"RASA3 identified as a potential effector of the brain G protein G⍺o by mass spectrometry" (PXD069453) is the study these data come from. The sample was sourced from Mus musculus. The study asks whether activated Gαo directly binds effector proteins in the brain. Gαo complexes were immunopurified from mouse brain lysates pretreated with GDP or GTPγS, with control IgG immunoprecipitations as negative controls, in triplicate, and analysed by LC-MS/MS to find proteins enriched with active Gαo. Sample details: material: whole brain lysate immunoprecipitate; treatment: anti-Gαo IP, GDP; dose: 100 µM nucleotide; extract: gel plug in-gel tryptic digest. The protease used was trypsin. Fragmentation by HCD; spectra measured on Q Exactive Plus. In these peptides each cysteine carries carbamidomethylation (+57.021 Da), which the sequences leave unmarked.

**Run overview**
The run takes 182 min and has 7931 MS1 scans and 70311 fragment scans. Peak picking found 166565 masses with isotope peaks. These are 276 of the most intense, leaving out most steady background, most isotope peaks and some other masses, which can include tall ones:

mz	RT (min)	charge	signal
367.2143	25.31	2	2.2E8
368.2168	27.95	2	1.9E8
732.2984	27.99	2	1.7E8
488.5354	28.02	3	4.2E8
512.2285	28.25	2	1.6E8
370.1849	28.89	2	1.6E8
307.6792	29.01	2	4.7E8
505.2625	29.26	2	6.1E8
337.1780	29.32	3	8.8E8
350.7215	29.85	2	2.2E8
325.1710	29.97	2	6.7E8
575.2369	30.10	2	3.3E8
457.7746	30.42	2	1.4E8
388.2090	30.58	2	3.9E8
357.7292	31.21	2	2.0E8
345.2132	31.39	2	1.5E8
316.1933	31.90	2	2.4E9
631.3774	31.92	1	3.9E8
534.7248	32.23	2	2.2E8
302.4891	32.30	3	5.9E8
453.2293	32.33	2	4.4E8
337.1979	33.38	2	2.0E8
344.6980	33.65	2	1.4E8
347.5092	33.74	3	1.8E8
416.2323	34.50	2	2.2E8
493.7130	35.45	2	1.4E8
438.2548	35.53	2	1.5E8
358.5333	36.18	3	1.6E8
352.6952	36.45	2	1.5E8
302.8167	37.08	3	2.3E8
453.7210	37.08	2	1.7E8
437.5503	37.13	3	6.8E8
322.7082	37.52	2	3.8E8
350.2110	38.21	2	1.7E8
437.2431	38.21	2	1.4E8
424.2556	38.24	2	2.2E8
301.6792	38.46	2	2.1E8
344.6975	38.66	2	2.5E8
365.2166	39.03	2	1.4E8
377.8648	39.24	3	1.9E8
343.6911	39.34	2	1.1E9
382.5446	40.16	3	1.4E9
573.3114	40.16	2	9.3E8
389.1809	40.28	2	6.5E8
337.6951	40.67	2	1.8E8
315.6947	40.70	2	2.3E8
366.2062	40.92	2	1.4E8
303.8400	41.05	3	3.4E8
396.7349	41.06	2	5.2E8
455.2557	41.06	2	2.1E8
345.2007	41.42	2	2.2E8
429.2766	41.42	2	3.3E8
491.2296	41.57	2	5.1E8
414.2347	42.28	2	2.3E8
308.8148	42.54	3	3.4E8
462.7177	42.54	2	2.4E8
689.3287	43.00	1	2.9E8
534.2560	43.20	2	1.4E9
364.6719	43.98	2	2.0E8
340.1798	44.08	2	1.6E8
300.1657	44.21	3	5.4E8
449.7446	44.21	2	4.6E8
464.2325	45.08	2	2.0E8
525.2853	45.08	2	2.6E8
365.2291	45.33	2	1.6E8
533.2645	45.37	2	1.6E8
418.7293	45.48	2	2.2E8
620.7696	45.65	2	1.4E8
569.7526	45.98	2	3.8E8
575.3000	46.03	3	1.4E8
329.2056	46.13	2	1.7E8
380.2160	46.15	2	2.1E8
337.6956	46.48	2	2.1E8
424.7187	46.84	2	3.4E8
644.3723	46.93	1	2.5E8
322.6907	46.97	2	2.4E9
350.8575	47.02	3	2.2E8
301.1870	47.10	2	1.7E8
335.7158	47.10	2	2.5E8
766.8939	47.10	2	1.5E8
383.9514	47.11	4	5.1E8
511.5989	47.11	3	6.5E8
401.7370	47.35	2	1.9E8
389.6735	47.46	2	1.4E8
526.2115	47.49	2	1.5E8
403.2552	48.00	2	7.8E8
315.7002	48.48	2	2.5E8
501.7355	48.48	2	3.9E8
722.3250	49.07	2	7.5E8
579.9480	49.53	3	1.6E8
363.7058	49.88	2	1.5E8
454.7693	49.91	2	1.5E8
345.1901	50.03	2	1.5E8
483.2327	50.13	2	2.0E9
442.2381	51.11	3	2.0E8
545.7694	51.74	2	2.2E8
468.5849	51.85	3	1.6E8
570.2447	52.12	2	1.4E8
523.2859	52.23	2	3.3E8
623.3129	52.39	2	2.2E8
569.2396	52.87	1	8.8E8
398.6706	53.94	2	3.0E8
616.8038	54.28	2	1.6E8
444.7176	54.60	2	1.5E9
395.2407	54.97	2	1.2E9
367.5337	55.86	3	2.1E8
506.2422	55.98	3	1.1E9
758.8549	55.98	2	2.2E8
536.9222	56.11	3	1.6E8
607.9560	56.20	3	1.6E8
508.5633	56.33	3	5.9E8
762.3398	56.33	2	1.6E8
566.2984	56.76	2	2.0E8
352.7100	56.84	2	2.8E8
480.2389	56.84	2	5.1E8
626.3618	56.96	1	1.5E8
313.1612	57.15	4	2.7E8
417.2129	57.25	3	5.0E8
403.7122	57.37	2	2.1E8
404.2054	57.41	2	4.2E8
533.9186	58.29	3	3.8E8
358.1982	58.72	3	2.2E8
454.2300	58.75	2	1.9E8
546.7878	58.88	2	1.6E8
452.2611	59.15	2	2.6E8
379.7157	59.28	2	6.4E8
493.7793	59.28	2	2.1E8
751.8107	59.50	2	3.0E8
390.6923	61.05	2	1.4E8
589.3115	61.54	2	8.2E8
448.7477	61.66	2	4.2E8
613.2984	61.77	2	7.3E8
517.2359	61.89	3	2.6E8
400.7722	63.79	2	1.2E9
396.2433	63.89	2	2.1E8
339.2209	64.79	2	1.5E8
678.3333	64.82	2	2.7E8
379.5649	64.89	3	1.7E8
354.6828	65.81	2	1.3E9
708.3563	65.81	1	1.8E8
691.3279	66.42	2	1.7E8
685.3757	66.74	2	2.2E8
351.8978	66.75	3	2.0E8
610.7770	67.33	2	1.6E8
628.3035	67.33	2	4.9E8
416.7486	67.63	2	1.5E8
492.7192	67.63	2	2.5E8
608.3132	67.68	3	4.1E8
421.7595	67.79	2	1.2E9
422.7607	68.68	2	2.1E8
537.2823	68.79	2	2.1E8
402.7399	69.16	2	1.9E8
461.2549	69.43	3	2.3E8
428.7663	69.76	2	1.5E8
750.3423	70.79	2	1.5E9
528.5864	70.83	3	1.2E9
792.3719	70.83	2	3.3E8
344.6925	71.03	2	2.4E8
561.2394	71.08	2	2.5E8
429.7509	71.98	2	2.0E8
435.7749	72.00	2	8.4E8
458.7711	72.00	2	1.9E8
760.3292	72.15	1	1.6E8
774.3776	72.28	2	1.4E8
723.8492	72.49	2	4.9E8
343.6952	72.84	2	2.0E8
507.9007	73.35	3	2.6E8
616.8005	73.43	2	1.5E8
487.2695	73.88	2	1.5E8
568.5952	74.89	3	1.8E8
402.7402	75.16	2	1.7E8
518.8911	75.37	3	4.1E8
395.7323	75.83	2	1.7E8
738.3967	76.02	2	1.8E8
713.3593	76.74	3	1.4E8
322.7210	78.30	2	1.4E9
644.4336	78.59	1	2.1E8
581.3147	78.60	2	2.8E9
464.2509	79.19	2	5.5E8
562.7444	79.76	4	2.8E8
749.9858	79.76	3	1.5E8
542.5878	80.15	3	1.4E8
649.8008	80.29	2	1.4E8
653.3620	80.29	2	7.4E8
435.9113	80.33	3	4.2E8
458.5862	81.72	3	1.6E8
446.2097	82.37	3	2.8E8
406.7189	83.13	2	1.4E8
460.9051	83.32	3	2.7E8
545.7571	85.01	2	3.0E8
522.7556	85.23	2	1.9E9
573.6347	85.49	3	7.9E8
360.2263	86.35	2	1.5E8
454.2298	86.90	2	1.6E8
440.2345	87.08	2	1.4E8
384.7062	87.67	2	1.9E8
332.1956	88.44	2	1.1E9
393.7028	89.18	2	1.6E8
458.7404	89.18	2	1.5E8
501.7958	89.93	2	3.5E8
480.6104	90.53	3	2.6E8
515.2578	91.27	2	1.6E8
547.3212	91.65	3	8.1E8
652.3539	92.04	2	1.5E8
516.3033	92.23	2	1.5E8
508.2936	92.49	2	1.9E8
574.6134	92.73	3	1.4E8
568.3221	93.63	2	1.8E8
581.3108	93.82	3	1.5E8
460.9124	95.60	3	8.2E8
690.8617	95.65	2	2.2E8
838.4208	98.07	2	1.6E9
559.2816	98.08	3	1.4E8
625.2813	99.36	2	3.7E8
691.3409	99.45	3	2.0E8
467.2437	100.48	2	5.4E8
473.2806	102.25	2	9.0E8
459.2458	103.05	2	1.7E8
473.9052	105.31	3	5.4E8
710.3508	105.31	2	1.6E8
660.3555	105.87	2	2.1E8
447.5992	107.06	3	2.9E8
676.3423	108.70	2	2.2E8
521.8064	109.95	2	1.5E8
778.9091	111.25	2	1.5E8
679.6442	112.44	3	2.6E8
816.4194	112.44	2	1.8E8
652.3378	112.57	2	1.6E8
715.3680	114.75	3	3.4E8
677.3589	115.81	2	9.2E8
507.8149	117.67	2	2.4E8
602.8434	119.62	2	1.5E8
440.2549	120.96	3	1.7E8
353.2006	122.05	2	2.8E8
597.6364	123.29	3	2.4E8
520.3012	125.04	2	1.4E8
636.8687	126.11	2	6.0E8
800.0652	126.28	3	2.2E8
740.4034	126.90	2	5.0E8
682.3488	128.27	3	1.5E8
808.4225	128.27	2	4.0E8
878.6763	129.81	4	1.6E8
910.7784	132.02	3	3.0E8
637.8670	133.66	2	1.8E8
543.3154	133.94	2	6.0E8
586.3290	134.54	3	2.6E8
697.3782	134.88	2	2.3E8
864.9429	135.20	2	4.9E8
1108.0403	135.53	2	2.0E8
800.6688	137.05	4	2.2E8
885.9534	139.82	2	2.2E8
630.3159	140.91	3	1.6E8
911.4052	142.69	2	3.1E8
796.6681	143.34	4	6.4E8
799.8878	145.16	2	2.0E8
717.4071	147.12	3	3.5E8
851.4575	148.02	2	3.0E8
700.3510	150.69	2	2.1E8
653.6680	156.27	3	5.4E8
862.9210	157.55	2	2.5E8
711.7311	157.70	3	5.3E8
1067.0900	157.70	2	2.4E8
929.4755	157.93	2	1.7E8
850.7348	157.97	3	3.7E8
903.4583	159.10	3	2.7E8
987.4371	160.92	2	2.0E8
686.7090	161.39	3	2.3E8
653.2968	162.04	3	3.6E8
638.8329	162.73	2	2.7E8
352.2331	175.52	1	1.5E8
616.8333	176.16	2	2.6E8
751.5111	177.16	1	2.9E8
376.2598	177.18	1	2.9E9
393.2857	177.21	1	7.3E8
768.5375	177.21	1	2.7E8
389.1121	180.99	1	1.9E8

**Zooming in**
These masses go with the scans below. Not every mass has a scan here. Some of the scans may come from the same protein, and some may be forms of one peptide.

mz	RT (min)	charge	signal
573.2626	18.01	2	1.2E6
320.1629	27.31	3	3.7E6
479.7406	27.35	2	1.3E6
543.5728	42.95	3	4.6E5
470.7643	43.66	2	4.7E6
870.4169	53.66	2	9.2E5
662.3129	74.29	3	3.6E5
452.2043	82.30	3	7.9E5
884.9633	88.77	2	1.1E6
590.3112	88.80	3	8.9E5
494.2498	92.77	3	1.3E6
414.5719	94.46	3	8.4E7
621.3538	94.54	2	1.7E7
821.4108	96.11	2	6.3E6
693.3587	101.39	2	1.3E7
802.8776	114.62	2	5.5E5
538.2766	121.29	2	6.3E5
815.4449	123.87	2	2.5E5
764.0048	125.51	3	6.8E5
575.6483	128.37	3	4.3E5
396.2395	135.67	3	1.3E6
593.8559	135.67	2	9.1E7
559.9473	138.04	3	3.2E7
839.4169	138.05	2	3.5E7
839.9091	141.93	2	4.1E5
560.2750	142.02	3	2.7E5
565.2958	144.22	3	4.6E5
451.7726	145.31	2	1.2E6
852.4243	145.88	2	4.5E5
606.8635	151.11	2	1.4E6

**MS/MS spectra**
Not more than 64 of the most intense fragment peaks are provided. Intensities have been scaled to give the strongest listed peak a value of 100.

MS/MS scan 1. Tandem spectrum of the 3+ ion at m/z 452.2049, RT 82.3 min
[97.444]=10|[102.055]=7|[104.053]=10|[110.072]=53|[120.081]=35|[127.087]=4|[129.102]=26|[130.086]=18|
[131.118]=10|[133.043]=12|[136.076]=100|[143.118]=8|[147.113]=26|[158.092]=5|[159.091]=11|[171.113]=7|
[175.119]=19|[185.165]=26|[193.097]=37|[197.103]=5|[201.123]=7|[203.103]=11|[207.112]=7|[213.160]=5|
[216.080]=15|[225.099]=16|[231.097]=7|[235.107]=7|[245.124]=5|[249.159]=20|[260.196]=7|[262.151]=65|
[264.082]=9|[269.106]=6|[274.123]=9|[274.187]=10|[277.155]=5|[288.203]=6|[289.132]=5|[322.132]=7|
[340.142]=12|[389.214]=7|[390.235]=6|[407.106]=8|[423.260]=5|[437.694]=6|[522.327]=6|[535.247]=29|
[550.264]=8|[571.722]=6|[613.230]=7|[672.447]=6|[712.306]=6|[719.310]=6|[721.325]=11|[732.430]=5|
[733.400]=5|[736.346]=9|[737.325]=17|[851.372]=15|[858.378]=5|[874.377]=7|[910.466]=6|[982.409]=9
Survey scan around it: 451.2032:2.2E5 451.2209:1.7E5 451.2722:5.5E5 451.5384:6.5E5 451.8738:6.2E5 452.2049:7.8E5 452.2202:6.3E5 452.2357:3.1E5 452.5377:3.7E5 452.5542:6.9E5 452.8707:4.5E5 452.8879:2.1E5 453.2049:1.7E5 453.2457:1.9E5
What each peak is: {"y1": 147.113, "y3": 390.235, "y4": 550.264, "y5": 736.346, "y6": 851.372, "y7": 982.409, "y8(2+)": 571.722, "b2": 213.160, "y1-H2O": 129.102, "y1-NH3": 130.086, "a2": 185.165, "imm M": 104.053, "imm C(cam)": 133.043, "imm W": 159.091}
Suggested sequence: VLCMDWCKDK
How sure: confident
Protein: Guanine nucleotide-binding protein subunit beta-5 (Gnb5, P62881)

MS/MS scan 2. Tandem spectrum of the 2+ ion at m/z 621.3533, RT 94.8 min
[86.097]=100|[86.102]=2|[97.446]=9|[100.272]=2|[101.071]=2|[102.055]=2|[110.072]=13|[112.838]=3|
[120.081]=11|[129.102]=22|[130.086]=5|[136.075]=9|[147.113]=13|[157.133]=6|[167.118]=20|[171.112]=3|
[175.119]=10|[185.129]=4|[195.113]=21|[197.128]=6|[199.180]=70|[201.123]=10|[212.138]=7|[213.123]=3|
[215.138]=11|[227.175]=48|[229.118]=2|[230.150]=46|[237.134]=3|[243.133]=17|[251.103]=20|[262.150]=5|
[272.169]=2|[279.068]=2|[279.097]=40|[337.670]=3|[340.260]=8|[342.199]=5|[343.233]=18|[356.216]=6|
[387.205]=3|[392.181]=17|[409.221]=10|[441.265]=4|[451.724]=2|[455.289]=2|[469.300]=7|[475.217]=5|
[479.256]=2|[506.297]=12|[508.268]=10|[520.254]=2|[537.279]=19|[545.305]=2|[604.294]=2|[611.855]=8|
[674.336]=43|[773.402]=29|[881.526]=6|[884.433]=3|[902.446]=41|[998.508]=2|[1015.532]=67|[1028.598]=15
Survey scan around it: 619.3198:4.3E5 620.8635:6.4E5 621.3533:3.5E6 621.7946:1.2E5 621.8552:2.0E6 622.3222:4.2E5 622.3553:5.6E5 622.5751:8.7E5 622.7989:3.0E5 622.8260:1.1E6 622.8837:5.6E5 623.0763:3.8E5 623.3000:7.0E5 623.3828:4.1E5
What each peak is: {"y1": 175.119, "y2": 262.150, "y3": 409.221, "y4": 537.279, "y5": 674.336, "y5(2+)": 337.670, "y6": 773.402, "y6(2+)": 387.205, "y7": 902.446, "y7(2+)": 451.724, "y8": 1015.532, "y8(2+)": 508.268, "b2": 227.175, "b3": 340.260, "b4": 469.300, "y4-NH3": 520.254, "y7-H2O": 884.433, "y8-NH3": 998.508, "a2": 199.180, "internal EV-CO": 201.123, "internal LE-CO": 215.138, "internal EV": 229.118, "internal VH": 237.134, "internal LE": 243.133, "internal LEV": 342.199, "internal ILE": 356.216, "internal ILEV": 455.289, "imm L/I": 86.097, "imm Q": 101.071, "imm E": 102.055, "imm H": 110.072, "imm F": 120.081}
Suggested sequence: LILEVHQFSR
How sure: confident
Protein: Spectrin beta chain, non-erythrocytic 1 (Sptbn1, Q62261)

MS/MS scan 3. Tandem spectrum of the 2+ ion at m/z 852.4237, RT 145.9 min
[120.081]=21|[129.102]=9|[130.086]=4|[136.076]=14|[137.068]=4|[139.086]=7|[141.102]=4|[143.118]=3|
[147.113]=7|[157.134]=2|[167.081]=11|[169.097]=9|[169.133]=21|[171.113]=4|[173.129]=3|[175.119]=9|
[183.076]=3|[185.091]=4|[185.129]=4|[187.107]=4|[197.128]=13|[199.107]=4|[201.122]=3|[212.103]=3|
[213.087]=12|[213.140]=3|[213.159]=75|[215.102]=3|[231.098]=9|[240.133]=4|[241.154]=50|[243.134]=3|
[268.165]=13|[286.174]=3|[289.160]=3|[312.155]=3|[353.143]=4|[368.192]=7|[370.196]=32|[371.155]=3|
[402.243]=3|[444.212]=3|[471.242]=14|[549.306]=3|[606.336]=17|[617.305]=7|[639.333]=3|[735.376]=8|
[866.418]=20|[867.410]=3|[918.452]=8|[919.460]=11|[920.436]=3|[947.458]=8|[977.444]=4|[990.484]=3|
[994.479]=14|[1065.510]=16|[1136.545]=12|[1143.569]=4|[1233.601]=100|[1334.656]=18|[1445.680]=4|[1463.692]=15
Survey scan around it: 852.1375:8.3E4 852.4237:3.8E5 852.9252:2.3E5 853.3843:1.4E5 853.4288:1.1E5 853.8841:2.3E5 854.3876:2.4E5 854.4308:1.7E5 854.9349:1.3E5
What each peak is: {"y1": 175.119, "y2": 289.160, "y3": 402.243, "y4": 549.306, "y5": 606.336, "y6": 735.376, "y7": 866.418, "y8": 994.479, "y9": 1065.510, "y10": 1136.545, "y11": 1233.601, "y11(2+)": 617.305, "y12": 1334.656, "y13": 1463.692, "b2": 241.154, "b3": 370.196, "b4": 471.242, "b6": 639.333, "y8-NH3": 977.444, "y13-H2O": 1445.680, "a2": 213.159, "internal PA-CO": 141.102, "internal PA": 169.097, "internal TP-CO": 171.113, "internal TP": 199.107, "internal ET-H2O": 213.087, "internal ET": 231.098, "internal PAA": 240.133, "internal LE": 243.134, "internal PAAQ": 368.192, "imm F": 120.081}
Suggested sequence: [+26.0157]-TLETPAAQMEGFLNR
How sure: likely
Protein: Spectrin beta chain, non-erythrocytic 1 (Sptbn1, Q62261), if the peptide is right

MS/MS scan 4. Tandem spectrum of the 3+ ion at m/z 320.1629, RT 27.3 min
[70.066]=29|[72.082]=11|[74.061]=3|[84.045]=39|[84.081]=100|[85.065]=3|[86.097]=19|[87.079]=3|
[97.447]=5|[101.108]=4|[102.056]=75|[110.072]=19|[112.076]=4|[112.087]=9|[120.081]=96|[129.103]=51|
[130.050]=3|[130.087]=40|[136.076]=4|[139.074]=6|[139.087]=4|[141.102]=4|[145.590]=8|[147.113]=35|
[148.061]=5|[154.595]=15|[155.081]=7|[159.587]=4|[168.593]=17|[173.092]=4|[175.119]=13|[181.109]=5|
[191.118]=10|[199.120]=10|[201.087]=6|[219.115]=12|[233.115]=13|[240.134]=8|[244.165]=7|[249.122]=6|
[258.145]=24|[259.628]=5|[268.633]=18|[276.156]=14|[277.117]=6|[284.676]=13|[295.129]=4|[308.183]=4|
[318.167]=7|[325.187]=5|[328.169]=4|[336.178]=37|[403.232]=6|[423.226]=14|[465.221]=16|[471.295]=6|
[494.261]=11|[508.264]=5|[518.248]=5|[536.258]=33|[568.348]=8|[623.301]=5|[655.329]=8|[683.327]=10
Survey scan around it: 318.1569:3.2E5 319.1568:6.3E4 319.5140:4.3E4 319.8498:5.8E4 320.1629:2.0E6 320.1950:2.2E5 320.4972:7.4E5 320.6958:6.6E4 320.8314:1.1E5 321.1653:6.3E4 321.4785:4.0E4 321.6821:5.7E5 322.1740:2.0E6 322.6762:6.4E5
What each peak is: {"y1": 147.113, "y1(2+)": 74.061, "y2": 276.156, "y3": 423.226, "y4": 494.261, "y5": 623.301, "b1": 199.120, "b2": 336.178, "b2(2+)": 168.593, "b3": 465.221, "b3(2+)": 233.115, "b4": 536.258, "b4(2+)": 268.633, "b5": 683.327, "y1-H2O": 129.103, "y1-NH3": 130.087, "y2-H2O": 258.145, "b2-H2O": 318.167, "b2-H2O(2+)": 159.587, "b4-H2O": 518.248, "b4-H2O(2+)": 259.628, "a2": 308.183, "a4": 508.264, "a5": 655.329, "internal EA-CO": 173.092, "internal AF-CO": 191.118, "internal EA": 201.087, "internal AF": 219.115, "internal FE-CO": 249.122, "internal FE": 277.117, "imm E-H2O": 84.045, "imm K-NH3": 84.081, "imm K": 101.108, "imm E": 102.056, "imm H": 110.072, "imm R-NH3": 112.087, "imm F": 120.081}
Suggested sequence: [+42.0106]-RHEAFEK
How sure: probable
Protein: Spectrin beta chain, non-erythrocytic 1 (Sptbn1, Q62261) (or a close relative)

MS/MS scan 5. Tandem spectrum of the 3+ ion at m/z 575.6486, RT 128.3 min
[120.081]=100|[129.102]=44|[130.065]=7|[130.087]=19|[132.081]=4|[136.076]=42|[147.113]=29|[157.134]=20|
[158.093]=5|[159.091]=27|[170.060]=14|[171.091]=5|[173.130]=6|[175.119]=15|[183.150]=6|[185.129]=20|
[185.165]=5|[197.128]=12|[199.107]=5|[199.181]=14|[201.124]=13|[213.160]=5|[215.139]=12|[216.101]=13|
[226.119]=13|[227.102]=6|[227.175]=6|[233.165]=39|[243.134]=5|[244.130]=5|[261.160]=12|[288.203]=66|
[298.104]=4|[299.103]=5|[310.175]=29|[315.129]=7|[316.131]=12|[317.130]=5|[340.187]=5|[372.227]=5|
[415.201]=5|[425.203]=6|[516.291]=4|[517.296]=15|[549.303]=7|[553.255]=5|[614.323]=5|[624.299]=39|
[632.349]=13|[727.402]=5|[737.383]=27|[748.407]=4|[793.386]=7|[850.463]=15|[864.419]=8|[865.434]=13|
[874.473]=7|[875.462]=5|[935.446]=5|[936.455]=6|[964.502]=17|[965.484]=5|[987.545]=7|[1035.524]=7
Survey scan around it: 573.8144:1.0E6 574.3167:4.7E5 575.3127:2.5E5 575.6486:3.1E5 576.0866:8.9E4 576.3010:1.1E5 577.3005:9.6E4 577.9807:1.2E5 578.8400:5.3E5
What each peak is: no assignments
Suggested sequence: none found

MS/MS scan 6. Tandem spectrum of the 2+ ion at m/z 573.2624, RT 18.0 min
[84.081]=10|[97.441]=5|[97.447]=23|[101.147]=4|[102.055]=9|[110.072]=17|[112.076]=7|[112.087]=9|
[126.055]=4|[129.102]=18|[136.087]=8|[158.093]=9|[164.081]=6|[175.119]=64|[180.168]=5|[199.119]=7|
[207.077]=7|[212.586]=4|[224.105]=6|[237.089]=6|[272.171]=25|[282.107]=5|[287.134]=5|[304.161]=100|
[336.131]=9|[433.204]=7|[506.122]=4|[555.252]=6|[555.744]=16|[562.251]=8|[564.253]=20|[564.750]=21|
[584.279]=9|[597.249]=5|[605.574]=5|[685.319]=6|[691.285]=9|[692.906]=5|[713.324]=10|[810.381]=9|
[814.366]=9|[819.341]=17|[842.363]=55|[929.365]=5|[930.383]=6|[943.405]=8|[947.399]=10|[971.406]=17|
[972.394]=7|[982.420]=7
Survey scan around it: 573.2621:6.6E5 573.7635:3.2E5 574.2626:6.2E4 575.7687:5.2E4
What each peak is: {"y1": 175.119, "y2": 304.161, "y3": 433.204, "y4": 562.251, "y5": 691.285, "y6": 819.341, "y7": 947.399, "b1": 199.119, "b4": 584.279, "b5": 713.324, "b6": 842.363, "b7": 971.406, "y1-NH3": 158.093, "y2-NH3": 287.134, "y7-NH3": 930.383, "a6": 814.366, "a7": 943.405, "precursor-H2O(2+)": 564.253, "precursor-NH3(2+)": 564.750, "imm E": 102.055, "imm R-NH3": 112.087}
Suggested sequence: [+42.0106]-RQQEEEER
How sure: probable
Protein: Spectrin beta chain, non-erythrocytic 1 (Sptbn1, Q62261)

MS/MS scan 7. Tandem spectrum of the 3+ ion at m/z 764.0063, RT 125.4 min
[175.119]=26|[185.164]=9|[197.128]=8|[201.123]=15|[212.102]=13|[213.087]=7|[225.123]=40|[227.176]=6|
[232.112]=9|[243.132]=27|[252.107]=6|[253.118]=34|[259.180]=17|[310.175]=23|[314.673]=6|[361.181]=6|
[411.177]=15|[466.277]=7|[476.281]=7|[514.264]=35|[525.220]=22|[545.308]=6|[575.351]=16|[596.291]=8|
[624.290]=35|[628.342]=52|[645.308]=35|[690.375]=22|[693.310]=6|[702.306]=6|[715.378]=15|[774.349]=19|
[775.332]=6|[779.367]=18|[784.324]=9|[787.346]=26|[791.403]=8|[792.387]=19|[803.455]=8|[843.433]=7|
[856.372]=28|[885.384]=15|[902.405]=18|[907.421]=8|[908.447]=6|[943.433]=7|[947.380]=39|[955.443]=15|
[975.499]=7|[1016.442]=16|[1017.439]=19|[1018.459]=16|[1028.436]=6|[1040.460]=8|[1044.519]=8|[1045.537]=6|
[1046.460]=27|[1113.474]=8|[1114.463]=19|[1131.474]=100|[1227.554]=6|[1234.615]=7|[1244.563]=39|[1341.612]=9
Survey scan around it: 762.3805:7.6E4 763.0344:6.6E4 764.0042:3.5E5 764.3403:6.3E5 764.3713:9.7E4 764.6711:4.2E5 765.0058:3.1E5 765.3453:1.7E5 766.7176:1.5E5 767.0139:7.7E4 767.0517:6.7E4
What each peak is: {"y2": 310.175, "y4": 514.264, "y5": 645.308, "y6": 774.349, "y7": 902.405, "y8": 1017.439, "y9": 1131.474, "y10": 1244.563, "b3": 411.177, "b4": 525.220, "b5": 624.290, "b6": 787.346, "b7": 947.380, "b8": 1046.460, "y7-NH3": 885.384, "y9-H2O": 1113.474, "y9-NH3": 1114.463, "b8-H2O": 1028.436, "a5": 596.291, "a8": 1018.459, "internal HN": 252.107}
Suggested sequence: SWHNVYCVINN[+0.9840]QEMGFYK
How sure: possible
Other contenders: SWHNVYCVIN[+0.9840]NQEMGFYK (possible)
Protein: Spectrin beta chain, non-erythrocytic 1 (Sptbn1, Q62261)

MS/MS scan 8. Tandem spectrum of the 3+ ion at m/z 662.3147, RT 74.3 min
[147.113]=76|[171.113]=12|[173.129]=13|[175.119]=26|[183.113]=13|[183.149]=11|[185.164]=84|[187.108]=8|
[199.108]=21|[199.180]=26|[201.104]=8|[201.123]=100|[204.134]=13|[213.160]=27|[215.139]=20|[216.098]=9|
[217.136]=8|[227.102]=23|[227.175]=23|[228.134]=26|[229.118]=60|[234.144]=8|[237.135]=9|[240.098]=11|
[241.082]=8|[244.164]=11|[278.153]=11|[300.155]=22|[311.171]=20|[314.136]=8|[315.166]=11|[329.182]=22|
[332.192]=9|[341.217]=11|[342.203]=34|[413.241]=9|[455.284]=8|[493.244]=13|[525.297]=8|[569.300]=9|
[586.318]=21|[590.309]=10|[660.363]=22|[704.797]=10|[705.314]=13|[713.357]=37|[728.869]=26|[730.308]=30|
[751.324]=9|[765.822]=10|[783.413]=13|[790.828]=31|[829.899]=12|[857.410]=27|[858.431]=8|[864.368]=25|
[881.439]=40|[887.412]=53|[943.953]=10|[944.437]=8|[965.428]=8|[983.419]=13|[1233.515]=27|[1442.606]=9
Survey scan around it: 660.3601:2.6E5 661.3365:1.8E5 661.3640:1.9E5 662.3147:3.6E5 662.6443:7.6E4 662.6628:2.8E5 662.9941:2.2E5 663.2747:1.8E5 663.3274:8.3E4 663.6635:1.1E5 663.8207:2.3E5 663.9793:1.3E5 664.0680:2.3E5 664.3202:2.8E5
What each peak is: {"y1": 147.113, "y2": 234.144, "y7": 713.357, "y9": 857.410, "y12": 1233.515, "y14(2+)": 730.308, "y15(2+)": 765.822, "b2": 229.118, "b3": 342.203, "b4": 455.284, "a2": 201.123, "internal PES": 314.136}
Suggested sequence: DIILAPESCEGSPSSAHSK
How sure: confident
Protein: Lethal(2) giant larvae protein homolog 1 (Llgl1, Q80Y17)

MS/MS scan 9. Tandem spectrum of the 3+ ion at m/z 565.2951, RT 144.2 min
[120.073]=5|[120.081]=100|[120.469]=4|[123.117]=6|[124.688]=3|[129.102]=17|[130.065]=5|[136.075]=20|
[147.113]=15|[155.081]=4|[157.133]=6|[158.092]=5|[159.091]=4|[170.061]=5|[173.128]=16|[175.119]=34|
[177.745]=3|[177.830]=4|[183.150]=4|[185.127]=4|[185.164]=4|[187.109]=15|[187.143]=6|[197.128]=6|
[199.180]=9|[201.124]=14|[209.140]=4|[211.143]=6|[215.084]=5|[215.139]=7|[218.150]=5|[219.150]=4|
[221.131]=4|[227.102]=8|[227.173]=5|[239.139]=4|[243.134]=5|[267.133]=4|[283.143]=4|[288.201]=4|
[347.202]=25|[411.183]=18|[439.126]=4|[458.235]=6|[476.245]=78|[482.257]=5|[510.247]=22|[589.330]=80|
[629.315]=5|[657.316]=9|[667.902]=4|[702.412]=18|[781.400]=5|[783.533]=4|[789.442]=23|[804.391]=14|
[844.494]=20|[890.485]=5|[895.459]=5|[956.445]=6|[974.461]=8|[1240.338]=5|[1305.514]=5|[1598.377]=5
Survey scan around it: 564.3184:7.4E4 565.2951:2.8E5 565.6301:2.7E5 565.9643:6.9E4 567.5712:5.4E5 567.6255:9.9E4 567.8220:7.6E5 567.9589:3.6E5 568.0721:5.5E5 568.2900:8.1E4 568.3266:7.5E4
What each peak is: {"y1": 175.119, "y3": 347.202, "y4": 476.245, "y5": 589.330, "y6": 702.412, "y7": 789.442, "y8": 890.485, "b3": 411.183, "b4": 510.247, "b5": 657.316, "b6": 804.391, "y1-NH3": 158.092, "y4-H2O": 458.235, "b8-H2O": 974.461, "internal SL-CO": 173.128, "internal LL-CO": 199.180, "internal SL": 201.124, "internal LE-CO": 215.139, "internal LL": 227.173, "internal LE": 243.134, "imm F": 120.081}
Suggested sequence: LCHVFFTSLLETAR
How sure: confident
Protein: Exocyst complex component 8 (Exoc8, Q6PGF7)

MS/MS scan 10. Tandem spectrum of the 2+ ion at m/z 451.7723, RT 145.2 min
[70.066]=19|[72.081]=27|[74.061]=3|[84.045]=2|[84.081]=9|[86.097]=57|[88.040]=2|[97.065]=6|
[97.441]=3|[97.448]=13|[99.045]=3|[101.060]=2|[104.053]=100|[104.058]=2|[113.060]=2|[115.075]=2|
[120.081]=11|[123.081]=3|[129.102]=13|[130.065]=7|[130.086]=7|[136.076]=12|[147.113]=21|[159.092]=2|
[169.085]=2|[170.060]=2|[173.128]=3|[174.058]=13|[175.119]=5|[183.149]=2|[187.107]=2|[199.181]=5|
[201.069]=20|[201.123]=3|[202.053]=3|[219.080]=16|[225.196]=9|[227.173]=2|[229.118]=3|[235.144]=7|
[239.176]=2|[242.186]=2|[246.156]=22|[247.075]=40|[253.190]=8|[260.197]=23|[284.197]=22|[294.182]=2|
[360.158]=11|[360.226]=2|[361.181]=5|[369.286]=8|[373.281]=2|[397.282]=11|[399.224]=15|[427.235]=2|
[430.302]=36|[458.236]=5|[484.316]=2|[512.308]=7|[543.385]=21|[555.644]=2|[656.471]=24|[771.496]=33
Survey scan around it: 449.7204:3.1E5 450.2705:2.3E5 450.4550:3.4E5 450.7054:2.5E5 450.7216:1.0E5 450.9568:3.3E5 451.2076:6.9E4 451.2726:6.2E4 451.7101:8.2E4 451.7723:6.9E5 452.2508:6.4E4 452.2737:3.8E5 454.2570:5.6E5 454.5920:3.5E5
What each peak is: {"y1": 147.113, "y2": 260.197, "y3": 373.281, "y4": 430.302, "y5": 543.385, "y6": 656.471, "y7": 771.496, "b2": 247.075, "b3": 360.158, "y1-H2O": 129.102, "y1-NH3": 130.086, "y2-H2O": 242.186, "a2": 219.080, "internal DL-CO": 201.123, "internal DL": 229.118, "internal LIG": 284.197, "internal LIGL": 397.282, "internal DLIG": 399.224, "imm K-NH3": 84.081, "imm L/I": 86.097, "imm D": 88.040, "imm M": 104.053}
Suggested sequence: MDLIGLLK
How sure: confident
Protein: 1-acyl-sn-glycerol-3-phosphate acyltransferase delta (Agpat4, Q8K4X7)

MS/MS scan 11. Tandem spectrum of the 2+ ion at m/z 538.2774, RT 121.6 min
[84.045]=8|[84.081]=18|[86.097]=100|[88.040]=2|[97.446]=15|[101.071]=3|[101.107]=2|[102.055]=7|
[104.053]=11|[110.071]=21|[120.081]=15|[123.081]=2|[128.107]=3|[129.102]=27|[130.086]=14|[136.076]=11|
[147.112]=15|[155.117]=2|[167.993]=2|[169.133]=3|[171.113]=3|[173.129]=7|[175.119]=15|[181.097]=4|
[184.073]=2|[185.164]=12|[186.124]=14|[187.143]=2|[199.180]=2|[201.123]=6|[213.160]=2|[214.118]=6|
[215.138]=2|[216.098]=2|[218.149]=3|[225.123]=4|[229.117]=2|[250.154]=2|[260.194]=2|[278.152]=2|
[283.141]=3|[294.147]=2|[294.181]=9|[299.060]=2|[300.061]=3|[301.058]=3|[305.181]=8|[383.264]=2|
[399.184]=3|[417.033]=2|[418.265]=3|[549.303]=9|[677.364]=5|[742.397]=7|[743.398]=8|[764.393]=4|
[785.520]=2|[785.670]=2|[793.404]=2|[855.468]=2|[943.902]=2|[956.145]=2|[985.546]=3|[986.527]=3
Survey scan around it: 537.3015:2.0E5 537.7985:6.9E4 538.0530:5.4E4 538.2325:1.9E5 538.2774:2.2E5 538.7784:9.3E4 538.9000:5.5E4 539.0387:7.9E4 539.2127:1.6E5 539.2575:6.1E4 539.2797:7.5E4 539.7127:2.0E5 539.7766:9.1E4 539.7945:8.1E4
What each peak is: {"y1": 147.112, "y2": 218.149, "y3": 305.181, "y4": 418.265, "y5": 549.303, "y6": 677.364, "y7": 764.393, "b4": 399.184, "y1-H2O": 129.102, "y1-NH3": 130.086, "y2-NH3": 201.123, "b3-H2O": 294.147, "a1": 84.045, "internal SQ": 216.098, "imm K-NH3": 84.081, "imm L/I": 86.097, "imm Q": 101.071, "imm K": 101.107, "imm M": 104.053}
Suggested sequence: [-17.0265]-QSLSQMLSAK
How sure: confident
Protein: Coatomer subunit beta (Copb1, Q9JIF7)

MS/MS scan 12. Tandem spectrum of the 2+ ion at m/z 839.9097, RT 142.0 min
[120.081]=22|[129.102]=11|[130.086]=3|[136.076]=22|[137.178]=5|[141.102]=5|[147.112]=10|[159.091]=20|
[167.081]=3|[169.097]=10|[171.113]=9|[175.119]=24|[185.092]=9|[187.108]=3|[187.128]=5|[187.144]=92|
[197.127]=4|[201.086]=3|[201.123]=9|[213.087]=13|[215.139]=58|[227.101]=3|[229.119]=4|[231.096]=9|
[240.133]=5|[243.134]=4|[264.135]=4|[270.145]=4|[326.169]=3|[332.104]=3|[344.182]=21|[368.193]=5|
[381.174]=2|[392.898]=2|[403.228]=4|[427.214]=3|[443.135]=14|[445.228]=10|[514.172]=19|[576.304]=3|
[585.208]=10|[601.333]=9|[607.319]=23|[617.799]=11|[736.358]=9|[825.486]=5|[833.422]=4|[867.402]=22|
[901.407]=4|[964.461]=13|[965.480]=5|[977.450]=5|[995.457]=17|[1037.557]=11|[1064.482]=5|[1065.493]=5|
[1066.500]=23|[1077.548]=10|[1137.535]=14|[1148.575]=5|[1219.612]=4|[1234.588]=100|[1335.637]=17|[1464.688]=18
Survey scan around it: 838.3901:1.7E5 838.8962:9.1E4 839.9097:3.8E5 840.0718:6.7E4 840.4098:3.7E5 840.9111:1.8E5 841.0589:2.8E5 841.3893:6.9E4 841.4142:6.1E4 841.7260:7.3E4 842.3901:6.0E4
What each peak is: {"y1": 175.119, "y3": 403.228, "y5": 607.319, "y6": 736.358, "y7": 867.402, "y8": 995.457, "y9": 1066.500, "y10": 1137.535, "y11": 1234.588, "y11(2+)": 617.799, "y12": 1335.637, "y13": 1464.688, "b2": 215.139, "b3": 344.182, "b4": 445.228, "y8-H2O": 977.450, "b2-H2O": 197.127, "b3-H2O": 326.169, "b4-H2O": 427.214, "a2": 187.144, "internal PA-CO": 141.102, "internal PA": 169.097, "internal LN[+0.9840]-CO": 201.123, "internal ET-H2O": 213.087, "internal LN[+0.9840]": 229.119, "internal ET": 231.096, "internal PAA": 240.133, "internal LE": 243.134, "internal TPA": 270.145, "internal PAAQ": 368.193, "imm F": 120.081}
Suggested sequence: TLETPAAQMEGFLN[+0.9840]R
How sure: confident
Protein: Spectrin beta chain, non-erythrocytic 1 (Sptbn1, Q62261)

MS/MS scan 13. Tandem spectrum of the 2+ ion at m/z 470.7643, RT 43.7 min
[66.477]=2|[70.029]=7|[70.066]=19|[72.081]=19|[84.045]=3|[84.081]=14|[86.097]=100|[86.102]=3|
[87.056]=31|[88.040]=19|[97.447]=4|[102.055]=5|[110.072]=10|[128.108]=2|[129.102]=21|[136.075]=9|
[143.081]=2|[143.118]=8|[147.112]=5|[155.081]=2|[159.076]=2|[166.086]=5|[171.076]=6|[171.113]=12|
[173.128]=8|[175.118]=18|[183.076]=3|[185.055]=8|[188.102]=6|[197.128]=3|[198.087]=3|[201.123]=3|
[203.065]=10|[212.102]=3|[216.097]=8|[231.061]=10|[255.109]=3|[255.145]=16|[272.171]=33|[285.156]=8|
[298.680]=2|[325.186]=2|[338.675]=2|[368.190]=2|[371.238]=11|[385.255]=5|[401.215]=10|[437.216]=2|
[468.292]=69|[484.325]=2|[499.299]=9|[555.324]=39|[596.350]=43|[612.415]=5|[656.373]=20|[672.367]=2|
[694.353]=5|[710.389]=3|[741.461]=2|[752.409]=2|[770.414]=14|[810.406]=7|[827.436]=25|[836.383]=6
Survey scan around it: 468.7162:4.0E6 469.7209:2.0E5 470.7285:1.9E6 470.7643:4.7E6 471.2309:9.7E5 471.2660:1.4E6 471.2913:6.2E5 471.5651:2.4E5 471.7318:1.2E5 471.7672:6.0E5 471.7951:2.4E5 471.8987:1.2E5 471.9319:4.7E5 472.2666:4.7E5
What each peak is: {"y1": 175.118, "y2": 272.171, "y3": 371.238, "y4": 468.292, "y5": 555.324, "y6": 656.373, "y7": 770.414, "y8": 827.436, "b2": 171.113, "b3": 285.156, "y2-NH3": 255.145, "y7-H2O": 752.409, "y8-NH3": 810.406, "b4-H2O": 368.190, "a2": 143.118, "internal NT-CO": 188.102, "internal PV": 197.128, "internal NT-H2O": 198.087, "internal NT": 216.097, "imm P": 70.066, "imm V": 72.081, "imm L/I": 86.097, "imm N": 87.056}
Suggested sequence: LGNTSPVPR
How sure: confident
Protein: Centrosomal protein of 170 kDa protein B (Cep170b, Q80U49)

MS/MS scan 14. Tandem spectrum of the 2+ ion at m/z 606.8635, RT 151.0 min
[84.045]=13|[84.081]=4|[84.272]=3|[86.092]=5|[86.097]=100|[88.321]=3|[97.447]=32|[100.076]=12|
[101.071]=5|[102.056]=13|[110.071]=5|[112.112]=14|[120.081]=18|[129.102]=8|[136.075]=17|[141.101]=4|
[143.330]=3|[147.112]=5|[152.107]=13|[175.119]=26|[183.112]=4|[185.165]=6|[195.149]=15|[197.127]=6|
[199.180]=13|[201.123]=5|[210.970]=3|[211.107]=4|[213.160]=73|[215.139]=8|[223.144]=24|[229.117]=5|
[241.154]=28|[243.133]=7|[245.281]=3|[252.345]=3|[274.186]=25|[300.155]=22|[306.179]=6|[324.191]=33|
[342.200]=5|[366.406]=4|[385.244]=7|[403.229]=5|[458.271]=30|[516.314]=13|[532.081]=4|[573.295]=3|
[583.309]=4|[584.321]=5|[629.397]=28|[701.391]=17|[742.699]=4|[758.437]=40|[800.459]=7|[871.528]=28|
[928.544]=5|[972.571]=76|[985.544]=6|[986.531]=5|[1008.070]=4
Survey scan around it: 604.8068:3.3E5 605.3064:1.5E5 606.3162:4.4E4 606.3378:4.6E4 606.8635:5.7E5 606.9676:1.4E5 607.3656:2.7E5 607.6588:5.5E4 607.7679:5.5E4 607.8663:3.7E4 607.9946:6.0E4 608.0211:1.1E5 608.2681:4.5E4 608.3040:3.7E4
What each peak is: {"y1": 175.119, "y2": 274.186, "y3": 403.229, "y4": 516.314, "y5": 629.397, "y6": 758.437, "y7": 871.528, "y8": 972.571, "b2": 241.154, "b3": 342.200, "b5": 584.321, "b2-H2O": 223.144, "b3-H2O": 324.191, "a1": 112.112, "a2": 213.160, "internal TL-H2O": 197.127, "internal EV-CO": 201.123, "internal EV-H2O": 211.107, "internal TL": 215.139, "internal EV": 229.117, "internal LE": 243.133, "imm E-H2O": 84.045, "imm L/I": 86.097, "imm E": 102.056}
Suggested sequence: [+26.0157]-LTTLELLEVR
How sure: probable
Protein: Spectrin beta chain, non-erythrocytic 1 (Sptbn1, Q62261)

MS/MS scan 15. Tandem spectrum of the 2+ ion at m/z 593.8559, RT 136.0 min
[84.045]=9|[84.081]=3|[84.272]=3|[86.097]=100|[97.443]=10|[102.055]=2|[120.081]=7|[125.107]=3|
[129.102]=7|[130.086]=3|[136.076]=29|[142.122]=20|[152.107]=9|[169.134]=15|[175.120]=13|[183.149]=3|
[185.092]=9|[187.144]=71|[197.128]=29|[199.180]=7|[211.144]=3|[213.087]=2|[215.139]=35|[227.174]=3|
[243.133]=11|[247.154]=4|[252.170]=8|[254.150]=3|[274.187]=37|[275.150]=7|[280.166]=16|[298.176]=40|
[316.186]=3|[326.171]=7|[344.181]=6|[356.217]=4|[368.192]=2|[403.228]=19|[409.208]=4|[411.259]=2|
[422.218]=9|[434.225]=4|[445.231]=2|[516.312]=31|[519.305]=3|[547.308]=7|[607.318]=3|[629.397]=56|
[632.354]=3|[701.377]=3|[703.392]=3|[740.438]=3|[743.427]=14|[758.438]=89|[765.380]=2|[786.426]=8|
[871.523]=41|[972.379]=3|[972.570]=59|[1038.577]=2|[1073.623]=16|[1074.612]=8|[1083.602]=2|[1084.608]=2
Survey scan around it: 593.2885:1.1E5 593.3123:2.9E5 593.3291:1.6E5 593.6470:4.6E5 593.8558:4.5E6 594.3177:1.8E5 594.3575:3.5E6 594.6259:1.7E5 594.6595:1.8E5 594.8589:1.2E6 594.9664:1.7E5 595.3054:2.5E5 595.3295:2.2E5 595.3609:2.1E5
Relative to scan 14, the neutral mass is about 26.02 Da lighter. Recurring here: that scan's y1, y2, y3, y4, y5, y6, y7 and y8. Moved by the same mass: scan 14's b2 to 215.139, b3 to 316.186.
What each peak is: {"y1": 175.120, "y2": 274.187, "y3": 403.228, "y4": 516.312, "y5": 629.397, "y6": 758.438, "y7": 871.523, "y8": 972.570, "y9": 1073.623, "b2": 215.139, "b3": 316.186, "b2-H2O": 197.128, "b3-H2O": 298.176, "b4-H2O": 411.259, "a2": 187.144, "internal LL-CO": 199.180, "internal LL": 227.174, "internal LE": 243.133, "internal TLE-H2O": 326.171, "internal TLE": 344.181, "internal LEL": 356.217, "internal TTLE": 445.231, "imm E-H2O": 84.045, "imm L/I": 86.097, "imm E": 102.055}
Suggested sequence: LTTLELLEVR
How sure: confident
Protein: Spectrin beta chain, non-erythrocytic 1 (Sptbn1, Q62261)

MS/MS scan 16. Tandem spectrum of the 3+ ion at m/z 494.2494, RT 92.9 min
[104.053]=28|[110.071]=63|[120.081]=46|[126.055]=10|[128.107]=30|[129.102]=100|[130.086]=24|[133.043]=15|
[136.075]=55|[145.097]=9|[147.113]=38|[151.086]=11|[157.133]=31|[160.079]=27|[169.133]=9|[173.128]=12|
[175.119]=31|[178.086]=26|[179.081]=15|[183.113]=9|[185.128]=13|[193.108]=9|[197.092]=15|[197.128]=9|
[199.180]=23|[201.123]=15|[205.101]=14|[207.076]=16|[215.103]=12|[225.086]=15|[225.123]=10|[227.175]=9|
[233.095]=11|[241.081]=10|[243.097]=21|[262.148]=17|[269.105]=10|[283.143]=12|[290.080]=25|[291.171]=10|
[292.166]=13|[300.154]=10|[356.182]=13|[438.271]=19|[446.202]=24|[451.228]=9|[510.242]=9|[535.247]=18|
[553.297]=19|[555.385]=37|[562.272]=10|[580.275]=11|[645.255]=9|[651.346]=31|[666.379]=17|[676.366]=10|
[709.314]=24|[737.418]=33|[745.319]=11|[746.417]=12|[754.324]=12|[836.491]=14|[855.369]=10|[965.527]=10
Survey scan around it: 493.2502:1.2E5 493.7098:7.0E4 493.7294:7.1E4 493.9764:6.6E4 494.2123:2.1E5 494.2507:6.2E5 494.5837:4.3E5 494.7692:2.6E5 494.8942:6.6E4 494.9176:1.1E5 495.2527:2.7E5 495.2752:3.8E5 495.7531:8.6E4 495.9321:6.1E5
What each peak is: {"y1": 147.113, "y3": 438.271, "y4": 553.297, "y5": 666.379, "y6": 737.418, "y7": 836.491, "y8": 965.527, "b2": 243.097, "b3": 356.182, "b5": 645.255, "y1-H2O": 129.102, "y1-NH3": 130.086, "b2-H2O": 225.086, "a2": 215.103, "internal EVA": 300.154, "imm C(cam)": 133.043, "imm Y": 136.075}
Suggested sequence: [+42.0106]-EAICEVALDYKK
How sure: probable
Protein: Spectrin beta chain, non-erythrocytic 1 (Sptbn1, Q62261)

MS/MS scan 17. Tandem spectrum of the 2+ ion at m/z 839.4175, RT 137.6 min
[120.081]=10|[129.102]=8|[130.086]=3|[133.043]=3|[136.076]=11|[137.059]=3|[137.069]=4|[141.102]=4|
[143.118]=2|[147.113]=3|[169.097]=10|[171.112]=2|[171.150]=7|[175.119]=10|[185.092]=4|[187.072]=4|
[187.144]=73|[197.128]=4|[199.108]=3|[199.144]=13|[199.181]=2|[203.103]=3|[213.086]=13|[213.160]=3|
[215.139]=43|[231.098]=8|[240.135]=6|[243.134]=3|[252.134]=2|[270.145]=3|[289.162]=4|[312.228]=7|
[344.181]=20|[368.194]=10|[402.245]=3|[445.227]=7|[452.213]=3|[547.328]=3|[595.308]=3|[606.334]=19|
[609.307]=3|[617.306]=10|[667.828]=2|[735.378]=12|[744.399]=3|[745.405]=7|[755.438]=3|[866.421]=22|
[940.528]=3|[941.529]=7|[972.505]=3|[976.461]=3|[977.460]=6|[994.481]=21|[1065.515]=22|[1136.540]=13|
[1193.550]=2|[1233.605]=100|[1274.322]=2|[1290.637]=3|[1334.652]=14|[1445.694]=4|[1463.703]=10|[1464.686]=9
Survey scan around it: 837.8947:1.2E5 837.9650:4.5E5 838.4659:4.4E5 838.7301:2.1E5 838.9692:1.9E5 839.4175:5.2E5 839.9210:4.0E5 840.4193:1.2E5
Compared with scan 12, the neutral mass is about 0.98 Da lighter. Recurring here: that scan's b2, b3, b4 and y1. Shifted by that mass: that scan's y3 to 402.245, y5 to 606.334, y6 to 735.378, y7 to 866.421, y8 to 994.481.
What each peak is: {"y1": 175.119, "y2": 289.162, "y3": 402.245, "y5": 606.334, "y6": 735.378, "y7": 866.421, "y8": 994.481, "y9": 1065.515, "y10": 1136.540, "y11": 1233.605, "y11(2+)": 617.306, "y12": 1334.652, "y12(2+)": 667.828, "y13": 1463.703, "b2": 215.139, "b3": 344.181, "b4": 445.227, "y8-H2O": 976.461, "y8-NH3": 977.460, "y13-H2O": 1445.694, "b2-H2O": 197.128, "b6-H2O": 595.308, "a2": 187.144, "internal PA-CO": 141.102, "internal PA": 169.097, "internal TP-CO": 171.112, "internal EG": 187.072, "internal TP": 199.108, "internal ET-CO": 203.103, "internal ET-H2O": 213.086, "internal ET": 231.098, "internal PAA": 240.135, "internal LE": 243.134, "internal TPA-H2O": 252.134, "internal TPA": 270.145, "internal PAAQ": 368.194, "imm F": 120.081}
Suggested sequence: TLETPAAQMEGFLNR
How sure: confident
Protein: Spectrin beta chain, non-erythrocytic 1 (Sptbn1, Q62261)

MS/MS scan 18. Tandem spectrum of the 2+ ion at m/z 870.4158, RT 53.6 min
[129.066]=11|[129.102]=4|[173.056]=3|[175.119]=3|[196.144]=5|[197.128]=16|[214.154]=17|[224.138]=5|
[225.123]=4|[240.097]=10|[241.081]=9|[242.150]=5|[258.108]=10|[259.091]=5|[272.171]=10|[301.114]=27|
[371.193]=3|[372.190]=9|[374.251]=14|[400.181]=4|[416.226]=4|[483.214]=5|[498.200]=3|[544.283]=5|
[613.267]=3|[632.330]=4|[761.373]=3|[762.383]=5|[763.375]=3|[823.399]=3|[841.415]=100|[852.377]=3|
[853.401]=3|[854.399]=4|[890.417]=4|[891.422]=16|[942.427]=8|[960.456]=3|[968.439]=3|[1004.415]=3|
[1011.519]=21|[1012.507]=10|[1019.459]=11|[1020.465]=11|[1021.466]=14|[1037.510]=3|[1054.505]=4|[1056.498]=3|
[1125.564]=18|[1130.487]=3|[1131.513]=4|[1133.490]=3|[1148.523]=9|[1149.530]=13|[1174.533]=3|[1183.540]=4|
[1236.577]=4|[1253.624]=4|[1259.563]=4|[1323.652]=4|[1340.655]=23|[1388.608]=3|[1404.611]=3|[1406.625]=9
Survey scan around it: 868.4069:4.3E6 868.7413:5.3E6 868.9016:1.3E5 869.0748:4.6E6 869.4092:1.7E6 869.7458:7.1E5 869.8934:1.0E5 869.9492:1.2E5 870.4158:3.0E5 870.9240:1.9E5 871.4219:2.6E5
What each peak is: {"y1": 175.119, "y2": 272.171, "y4": 416.226, "y5": 544.283, "y8": 841.415, "y10": 1011.519, "y11": 1125.564, "y12": 1253.624, "y13": 1340.655, "b2": 173.056, "b3": 301.114, "b4": 400.181, "y8-H2O": 823.399, "a4": 372.190, "internal EQ-H2O": 240.097, "internal EQ": 258.108}
Suggested sequence: GDQVSQNGLPAEQGSPR
How sure: confident
Protein: Spectrin beta chain, non-erythrocytic 1 (Sptbn1, Q62261)

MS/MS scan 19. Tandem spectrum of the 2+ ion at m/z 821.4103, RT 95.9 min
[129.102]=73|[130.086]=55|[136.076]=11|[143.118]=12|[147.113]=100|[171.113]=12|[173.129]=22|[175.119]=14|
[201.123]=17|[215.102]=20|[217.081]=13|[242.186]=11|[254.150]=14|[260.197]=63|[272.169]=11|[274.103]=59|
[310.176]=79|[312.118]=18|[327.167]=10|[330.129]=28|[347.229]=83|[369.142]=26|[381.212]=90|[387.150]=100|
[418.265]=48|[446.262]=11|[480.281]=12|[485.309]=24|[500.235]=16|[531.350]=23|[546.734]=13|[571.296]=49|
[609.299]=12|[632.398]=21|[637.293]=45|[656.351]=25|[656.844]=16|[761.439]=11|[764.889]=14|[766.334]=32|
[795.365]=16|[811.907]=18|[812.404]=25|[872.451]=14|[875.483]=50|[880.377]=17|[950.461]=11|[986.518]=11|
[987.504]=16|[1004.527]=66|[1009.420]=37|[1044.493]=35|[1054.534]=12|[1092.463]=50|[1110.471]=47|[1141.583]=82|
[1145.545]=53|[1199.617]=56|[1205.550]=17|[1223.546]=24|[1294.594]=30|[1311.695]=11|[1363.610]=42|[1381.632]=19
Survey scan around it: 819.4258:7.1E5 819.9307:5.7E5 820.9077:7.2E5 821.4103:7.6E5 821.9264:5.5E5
What each peak is: {"y1": 147.113, "y2": 260.197, "y3": 347.229, "y4": 418.265, "y5": 531.350, "y6": 632.398, "y7": 761.439, "y8": 875.483, "y9": 1004.527, "y10": 1141.583, "y10(2+)": 571.296, "y12": 1311.695, "y12(2+)": 656.351, "y1-H2O": 129.102, "y1-NH3": 130.086, "y2-H2O": 242.186, "y9-H2O": 986.518, "y9-NH3": 987.504, "precursor-H2O(2+)": 812.404, "internal TDG": 274.103}
Suggested sequence: [+43.0058]-ATDGLHENETLASLK
How sure: probable
Protein: Guanine nucleotide-binding protein subunit beta-5 (Gnb5, P62881)

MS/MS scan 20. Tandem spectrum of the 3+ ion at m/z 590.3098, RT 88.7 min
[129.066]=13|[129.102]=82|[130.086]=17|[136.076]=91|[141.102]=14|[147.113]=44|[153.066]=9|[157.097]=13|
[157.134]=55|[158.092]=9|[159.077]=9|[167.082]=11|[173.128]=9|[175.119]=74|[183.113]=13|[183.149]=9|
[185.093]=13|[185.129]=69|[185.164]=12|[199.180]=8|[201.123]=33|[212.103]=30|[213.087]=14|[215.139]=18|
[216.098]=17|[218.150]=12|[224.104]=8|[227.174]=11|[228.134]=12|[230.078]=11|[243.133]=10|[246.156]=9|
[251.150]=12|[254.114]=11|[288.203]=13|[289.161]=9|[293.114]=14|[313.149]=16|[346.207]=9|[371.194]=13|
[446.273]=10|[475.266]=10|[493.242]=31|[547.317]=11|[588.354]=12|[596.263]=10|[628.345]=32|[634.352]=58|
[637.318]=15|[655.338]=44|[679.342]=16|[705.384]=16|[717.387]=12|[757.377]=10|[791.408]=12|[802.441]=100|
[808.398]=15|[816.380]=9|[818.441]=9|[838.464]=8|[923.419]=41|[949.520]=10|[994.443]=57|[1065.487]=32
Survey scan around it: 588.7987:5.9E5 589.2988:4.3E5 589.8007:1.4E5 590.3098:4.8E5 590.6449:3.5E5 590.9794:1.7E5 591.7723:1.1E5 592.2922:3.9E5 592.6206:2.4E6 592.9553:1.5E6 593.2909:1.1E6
What each peak is: {"y1": 175.119, "y2": 246.156, "y4": 446.273, "y5": 547.317, "y6": 634.352, "y7": 705.384, "y8": 802.441, "b2": 185.093, "b7": 655.338, "y1-NH3": 158.092, "b2-H2O": 167.082, "b3-H2O": 254.114, "b7-H2O": 637.318, "a2": 157.097, "internal PNT": 313.149}
Suggested sequence: SPSLGNVPNTPASTISAR
How sure: confident
Protein: Centrosomal protein of 170 kDa protein B (Cep170b, Q80U49)

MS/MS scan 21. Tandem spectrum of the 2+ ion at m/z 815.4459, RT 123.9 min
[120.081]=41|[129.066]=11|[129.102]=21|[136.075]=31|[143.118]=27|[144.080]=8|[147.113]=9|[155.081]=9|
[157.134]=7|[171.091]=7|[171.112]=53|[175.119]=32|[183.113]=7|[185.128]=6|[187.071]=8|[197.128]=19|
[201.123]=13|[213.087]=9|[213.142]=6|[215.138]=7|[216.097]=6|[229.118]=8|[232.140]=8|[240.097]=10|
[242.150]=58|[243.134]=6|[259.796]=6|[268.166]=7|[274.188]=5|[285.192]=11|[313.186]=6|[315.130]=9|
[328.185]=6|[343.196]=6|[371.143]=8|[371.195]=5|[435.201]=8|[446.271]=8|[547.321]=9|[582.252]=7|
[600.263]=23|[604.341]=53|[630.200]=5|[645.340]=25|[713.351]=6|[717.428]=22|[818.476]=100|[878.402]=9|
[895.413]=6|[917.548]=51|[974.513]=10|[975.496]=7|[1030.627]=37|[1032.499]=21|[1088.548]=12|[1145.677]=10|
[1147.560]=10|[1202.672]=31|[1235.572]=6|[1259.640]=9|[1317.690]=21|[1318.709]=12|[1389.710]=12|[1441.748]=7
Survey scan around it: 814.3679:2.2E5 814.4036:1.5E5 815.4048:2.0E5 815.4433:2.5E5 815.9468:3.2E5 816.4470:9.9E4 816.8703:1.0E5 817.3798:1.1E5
What each peak is: {"y1": 175.119, "y2": 232.140, "y4": 446.271, "y5": 547.321, "y6": 604.341, "y7": 717.428, "y8": 818.476, "y9": 917.548, "y10": 1030.627, "y12": 1202.672, "y13": 1317.690, "b2": 171.112, "b3": 242.150, "b4": 313.186, "b7": 600.263, "b8": 713.351, "y15-H2O": 1441.748, "b7-H2O": 582.252, "a2": 143.118, "a4": 285.192, "internal GA": 129.066, "internal VT-H2O": 183.113, "internal AD": 187.071, "internal TL-H2O": 197.128, "internal VT": 201.123, "internal TL": 215.138, "internal DL": 229.118, "internal GAAD": 315.130, "internal DLV": 328.185}
Suggested sequence: IGAADGDLVTLGTTIGR
How sure: confident
Protein: Teneurin-2 (Tenm2, Q9WTS5)

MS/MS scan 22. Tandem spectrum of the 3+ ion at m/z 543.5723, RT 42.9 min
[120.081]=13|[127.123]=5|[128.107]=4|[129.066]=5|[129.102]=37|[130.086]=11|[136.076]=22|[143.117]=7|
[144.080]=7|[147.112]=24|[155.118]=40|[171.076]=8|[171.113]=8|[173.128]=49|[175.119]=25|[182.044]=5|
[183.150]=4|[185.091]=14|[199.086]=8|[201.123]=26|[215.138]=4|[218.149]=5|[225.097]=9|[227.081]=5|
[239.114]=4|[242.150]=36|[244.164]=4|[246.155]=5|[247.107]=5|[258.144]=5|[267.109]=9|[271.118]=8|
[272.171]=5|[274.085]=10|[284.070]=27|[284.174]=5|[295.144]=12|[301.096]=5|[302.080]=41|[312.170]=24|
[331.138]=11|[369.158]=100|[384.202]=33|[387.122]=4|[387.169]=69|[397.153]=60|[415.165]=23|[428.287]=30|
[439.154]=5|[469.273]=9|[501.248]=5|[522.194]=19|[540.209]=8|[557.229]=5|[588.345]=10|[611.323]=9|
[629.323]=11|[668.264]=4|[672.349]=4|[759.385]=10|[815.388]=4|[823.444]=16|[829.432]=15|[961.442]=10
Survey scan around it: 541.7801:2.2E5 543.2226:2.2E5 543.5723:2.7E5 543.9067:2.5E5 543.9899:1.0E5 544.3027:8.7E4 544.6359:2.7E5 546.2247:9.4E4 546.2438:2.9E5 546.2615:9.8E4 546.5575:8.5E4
What each peak is: {"y1": 147.112, "y2": 218.149, "y4": 428.287, "y6": 672.349, "y7": 759.385, "y9": 961.442, "b2": 267.109, "b4": 439.154, "b5": 540.209, "b6": 668.264, "y1-H2O": 129.102, "y1-NH3": 130.086, "y2-NH3": 201.123, "b5-H2O": 522.194, "a2": 239.114}
Suggested sequence: HEDGTQSDSEDPLAK
How sure: confident
Protein: Centrosomal protein of 170 kDa protein B (Cep170b, Q80U49)

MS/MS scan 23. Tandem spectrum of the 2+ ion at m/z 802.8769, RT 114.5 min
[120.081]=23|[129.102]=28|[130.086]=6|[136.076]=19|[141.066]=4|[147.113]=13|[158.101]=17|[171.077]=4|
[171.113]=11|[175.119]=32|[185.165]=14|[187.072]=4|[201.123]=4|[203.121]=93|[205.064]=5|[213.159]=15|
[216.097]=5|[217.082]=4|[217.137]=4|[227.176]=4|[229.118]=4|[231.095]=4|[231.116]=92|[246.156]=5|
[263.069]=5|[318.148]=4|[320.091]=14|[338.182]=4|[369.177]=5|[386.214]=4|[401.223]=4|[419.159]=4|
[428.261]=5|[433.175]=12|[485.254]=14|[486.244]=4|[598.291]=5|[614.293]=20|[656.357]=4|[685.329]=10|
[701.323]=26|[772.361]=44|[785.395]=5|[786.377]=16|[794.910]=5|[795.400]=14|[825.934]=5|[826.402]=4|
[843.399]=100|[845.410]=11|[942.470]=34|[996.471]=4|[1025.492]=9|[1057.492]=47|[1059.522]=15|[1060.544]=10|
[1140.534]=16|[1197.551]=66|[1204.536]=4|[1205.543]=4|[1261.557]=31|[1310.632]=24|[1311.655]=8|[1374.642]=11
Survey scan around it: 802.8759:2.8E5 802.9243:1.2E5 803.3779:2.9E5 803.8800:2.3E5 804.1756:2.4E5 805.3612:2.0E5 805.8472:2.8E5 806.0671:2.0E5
What each peak is: {"y1": 175.119, "y2": 338.182, "y3": 485.254, "y4": 614.293, "y5": 701.323, "y6": 772.361, "y7": 843.399, "y8": 942.470, "y9": 1057.492, "y10": 1204.536, "y11": 1261.557, "y12": 1374.642, "b2": 231.116, "b4": 401.223, "y10-CH4SO": 1140.534, "y11-CH4SO": 1197.551, "y12-CH4SO": 1310.632, "a2": 203.121, "internal IG": 171.113, "internal VI-CO": 185.165, "internal GM[+15.9949]": 205.064, "internal VI": 213.159, "internal SE": 217.082, "internal M[+15.9949]D": 263.069, "internal IGM[+15.9949]": 318.148, "internal GM[+15.9949]D": 320.091, "internal GM[+15.9949]DV": 419.159, "internal IGM[+15.9949]D": 433.175, "imm F": 120.081, "imm Y": 136.076, "y10 M+1": 1205.543}
Suggested sequence: MVIGM[+15.9949]DVAASEFYR
How sure: confident
Protein: Gamma-enolase (Eno2, P17183)

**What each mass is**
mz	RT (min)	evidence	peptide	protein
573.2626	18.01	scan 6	[+42.0106]-RQQEEEER	Sptbn1
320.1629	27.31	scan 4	[+42.0106]-RHEAFEK	Sptbn1 (or a close relative)
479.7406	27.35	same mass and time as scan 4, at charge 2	[+42.0106]-RHEAFEK	Sptbn1 (or a close relative)
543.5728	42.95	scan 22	HEDGTQSDSEDPLAK	Cep170b
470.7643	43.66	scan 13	LGNTSPVPR	Cep170b
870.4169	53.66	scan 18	GDQVSQNGLPAEQGSPR	Sptbn1
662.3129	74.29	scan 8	DIILAPESCEGSPSSAHSK	Llgl1
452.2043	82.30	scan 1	VLCMDWCKDK	Gnb5
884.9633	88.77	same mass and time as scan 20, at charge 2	SPSLGNVPNTPASTISAR	Cep170b
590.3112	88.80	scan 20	SPSLGNVPNTPASTISAR	Cep170b
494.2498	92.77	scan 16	[+42.0106]-EAICEVALDYKK	Sptbn1
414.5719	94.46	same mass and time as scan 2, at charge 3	LILEVHQFSR	Sptbn1
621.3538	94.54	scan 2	LILEVHQFSR	Sptbn1
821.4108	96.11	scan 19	[+43.0058]-ATDGLHENETLASLK	Gnb5
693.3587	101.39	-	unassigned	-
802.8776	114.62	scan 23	MVIGM[+15.9949]DVAASEFYR	Eno2
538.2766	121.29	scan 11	[-17.0265]-QSLSQMLSAK	Copb1
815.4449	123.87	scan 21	IGAADGDLVTLGTTIGR	Tenm2
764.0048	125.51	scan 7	SWHNVYCVINN[+0.9840]QEMGFYK (site uncertain)	Sptbn1
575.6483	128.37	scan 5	unassigned	-
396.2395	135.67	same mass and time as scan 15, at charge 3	LTTLELLEVR	Sptbn1
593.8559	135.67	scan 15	LTTLELLEVR	Sptbn1
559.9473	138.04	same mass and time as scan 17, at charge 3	TLETPAAQMEGFLNR	Sptbn1
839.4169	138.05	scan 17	TLETPAAQMEGFLNR	Sptbn1
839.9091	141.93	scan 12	TLETPAAQMEGFLN[+0.9840]R	Sptbn1
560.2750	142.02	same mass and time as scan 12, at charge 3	TLETPAAQMEGFLN[+0.9840]R	Sptbn1
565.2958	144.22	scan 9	LCHVFFTSLLETAR	Exoc8
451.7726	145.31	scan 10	MDLIGLLK	Agpat4
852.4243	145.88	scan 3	[+26.0157]-TLETPAAQMEGFLNR (uncertain)	Sptbn1, if the peptide is right
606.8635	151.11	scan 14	[+26.0157]-LTTLELLEVR	Sptbn1

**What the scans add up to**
- Scans 1 and 19: 2 peptides of Guanine nucleotide-binding protein subunit beta-5 (Gnb5, P62881). These scans cover residues 44-58 and 108-117 of its 395 residues.
- Scans 2, 4, 6, 7, 12, 14, 15, 16, 17 and 18: 8 peptides of Spectrin beta chain, non-erythrocytic 1 (Sptbn1, Q62261). These scans cover residues 2015-2024, 2058-2064, 2079-2096, 2123-2139, 2191-2205, 2220-2237 and 2258-2269 of its 2363 residues. 1 of the peptides could also come from a close relative. Scan 3 may belong here too.
- Scans 13, 20 and 22: 3 peptides of Centrosomal protein of 170 kDa protein B (Cep170b, Q80U49). These scans cover residues 354-368, 474-482 and 1347-1364 of its 1574 residues.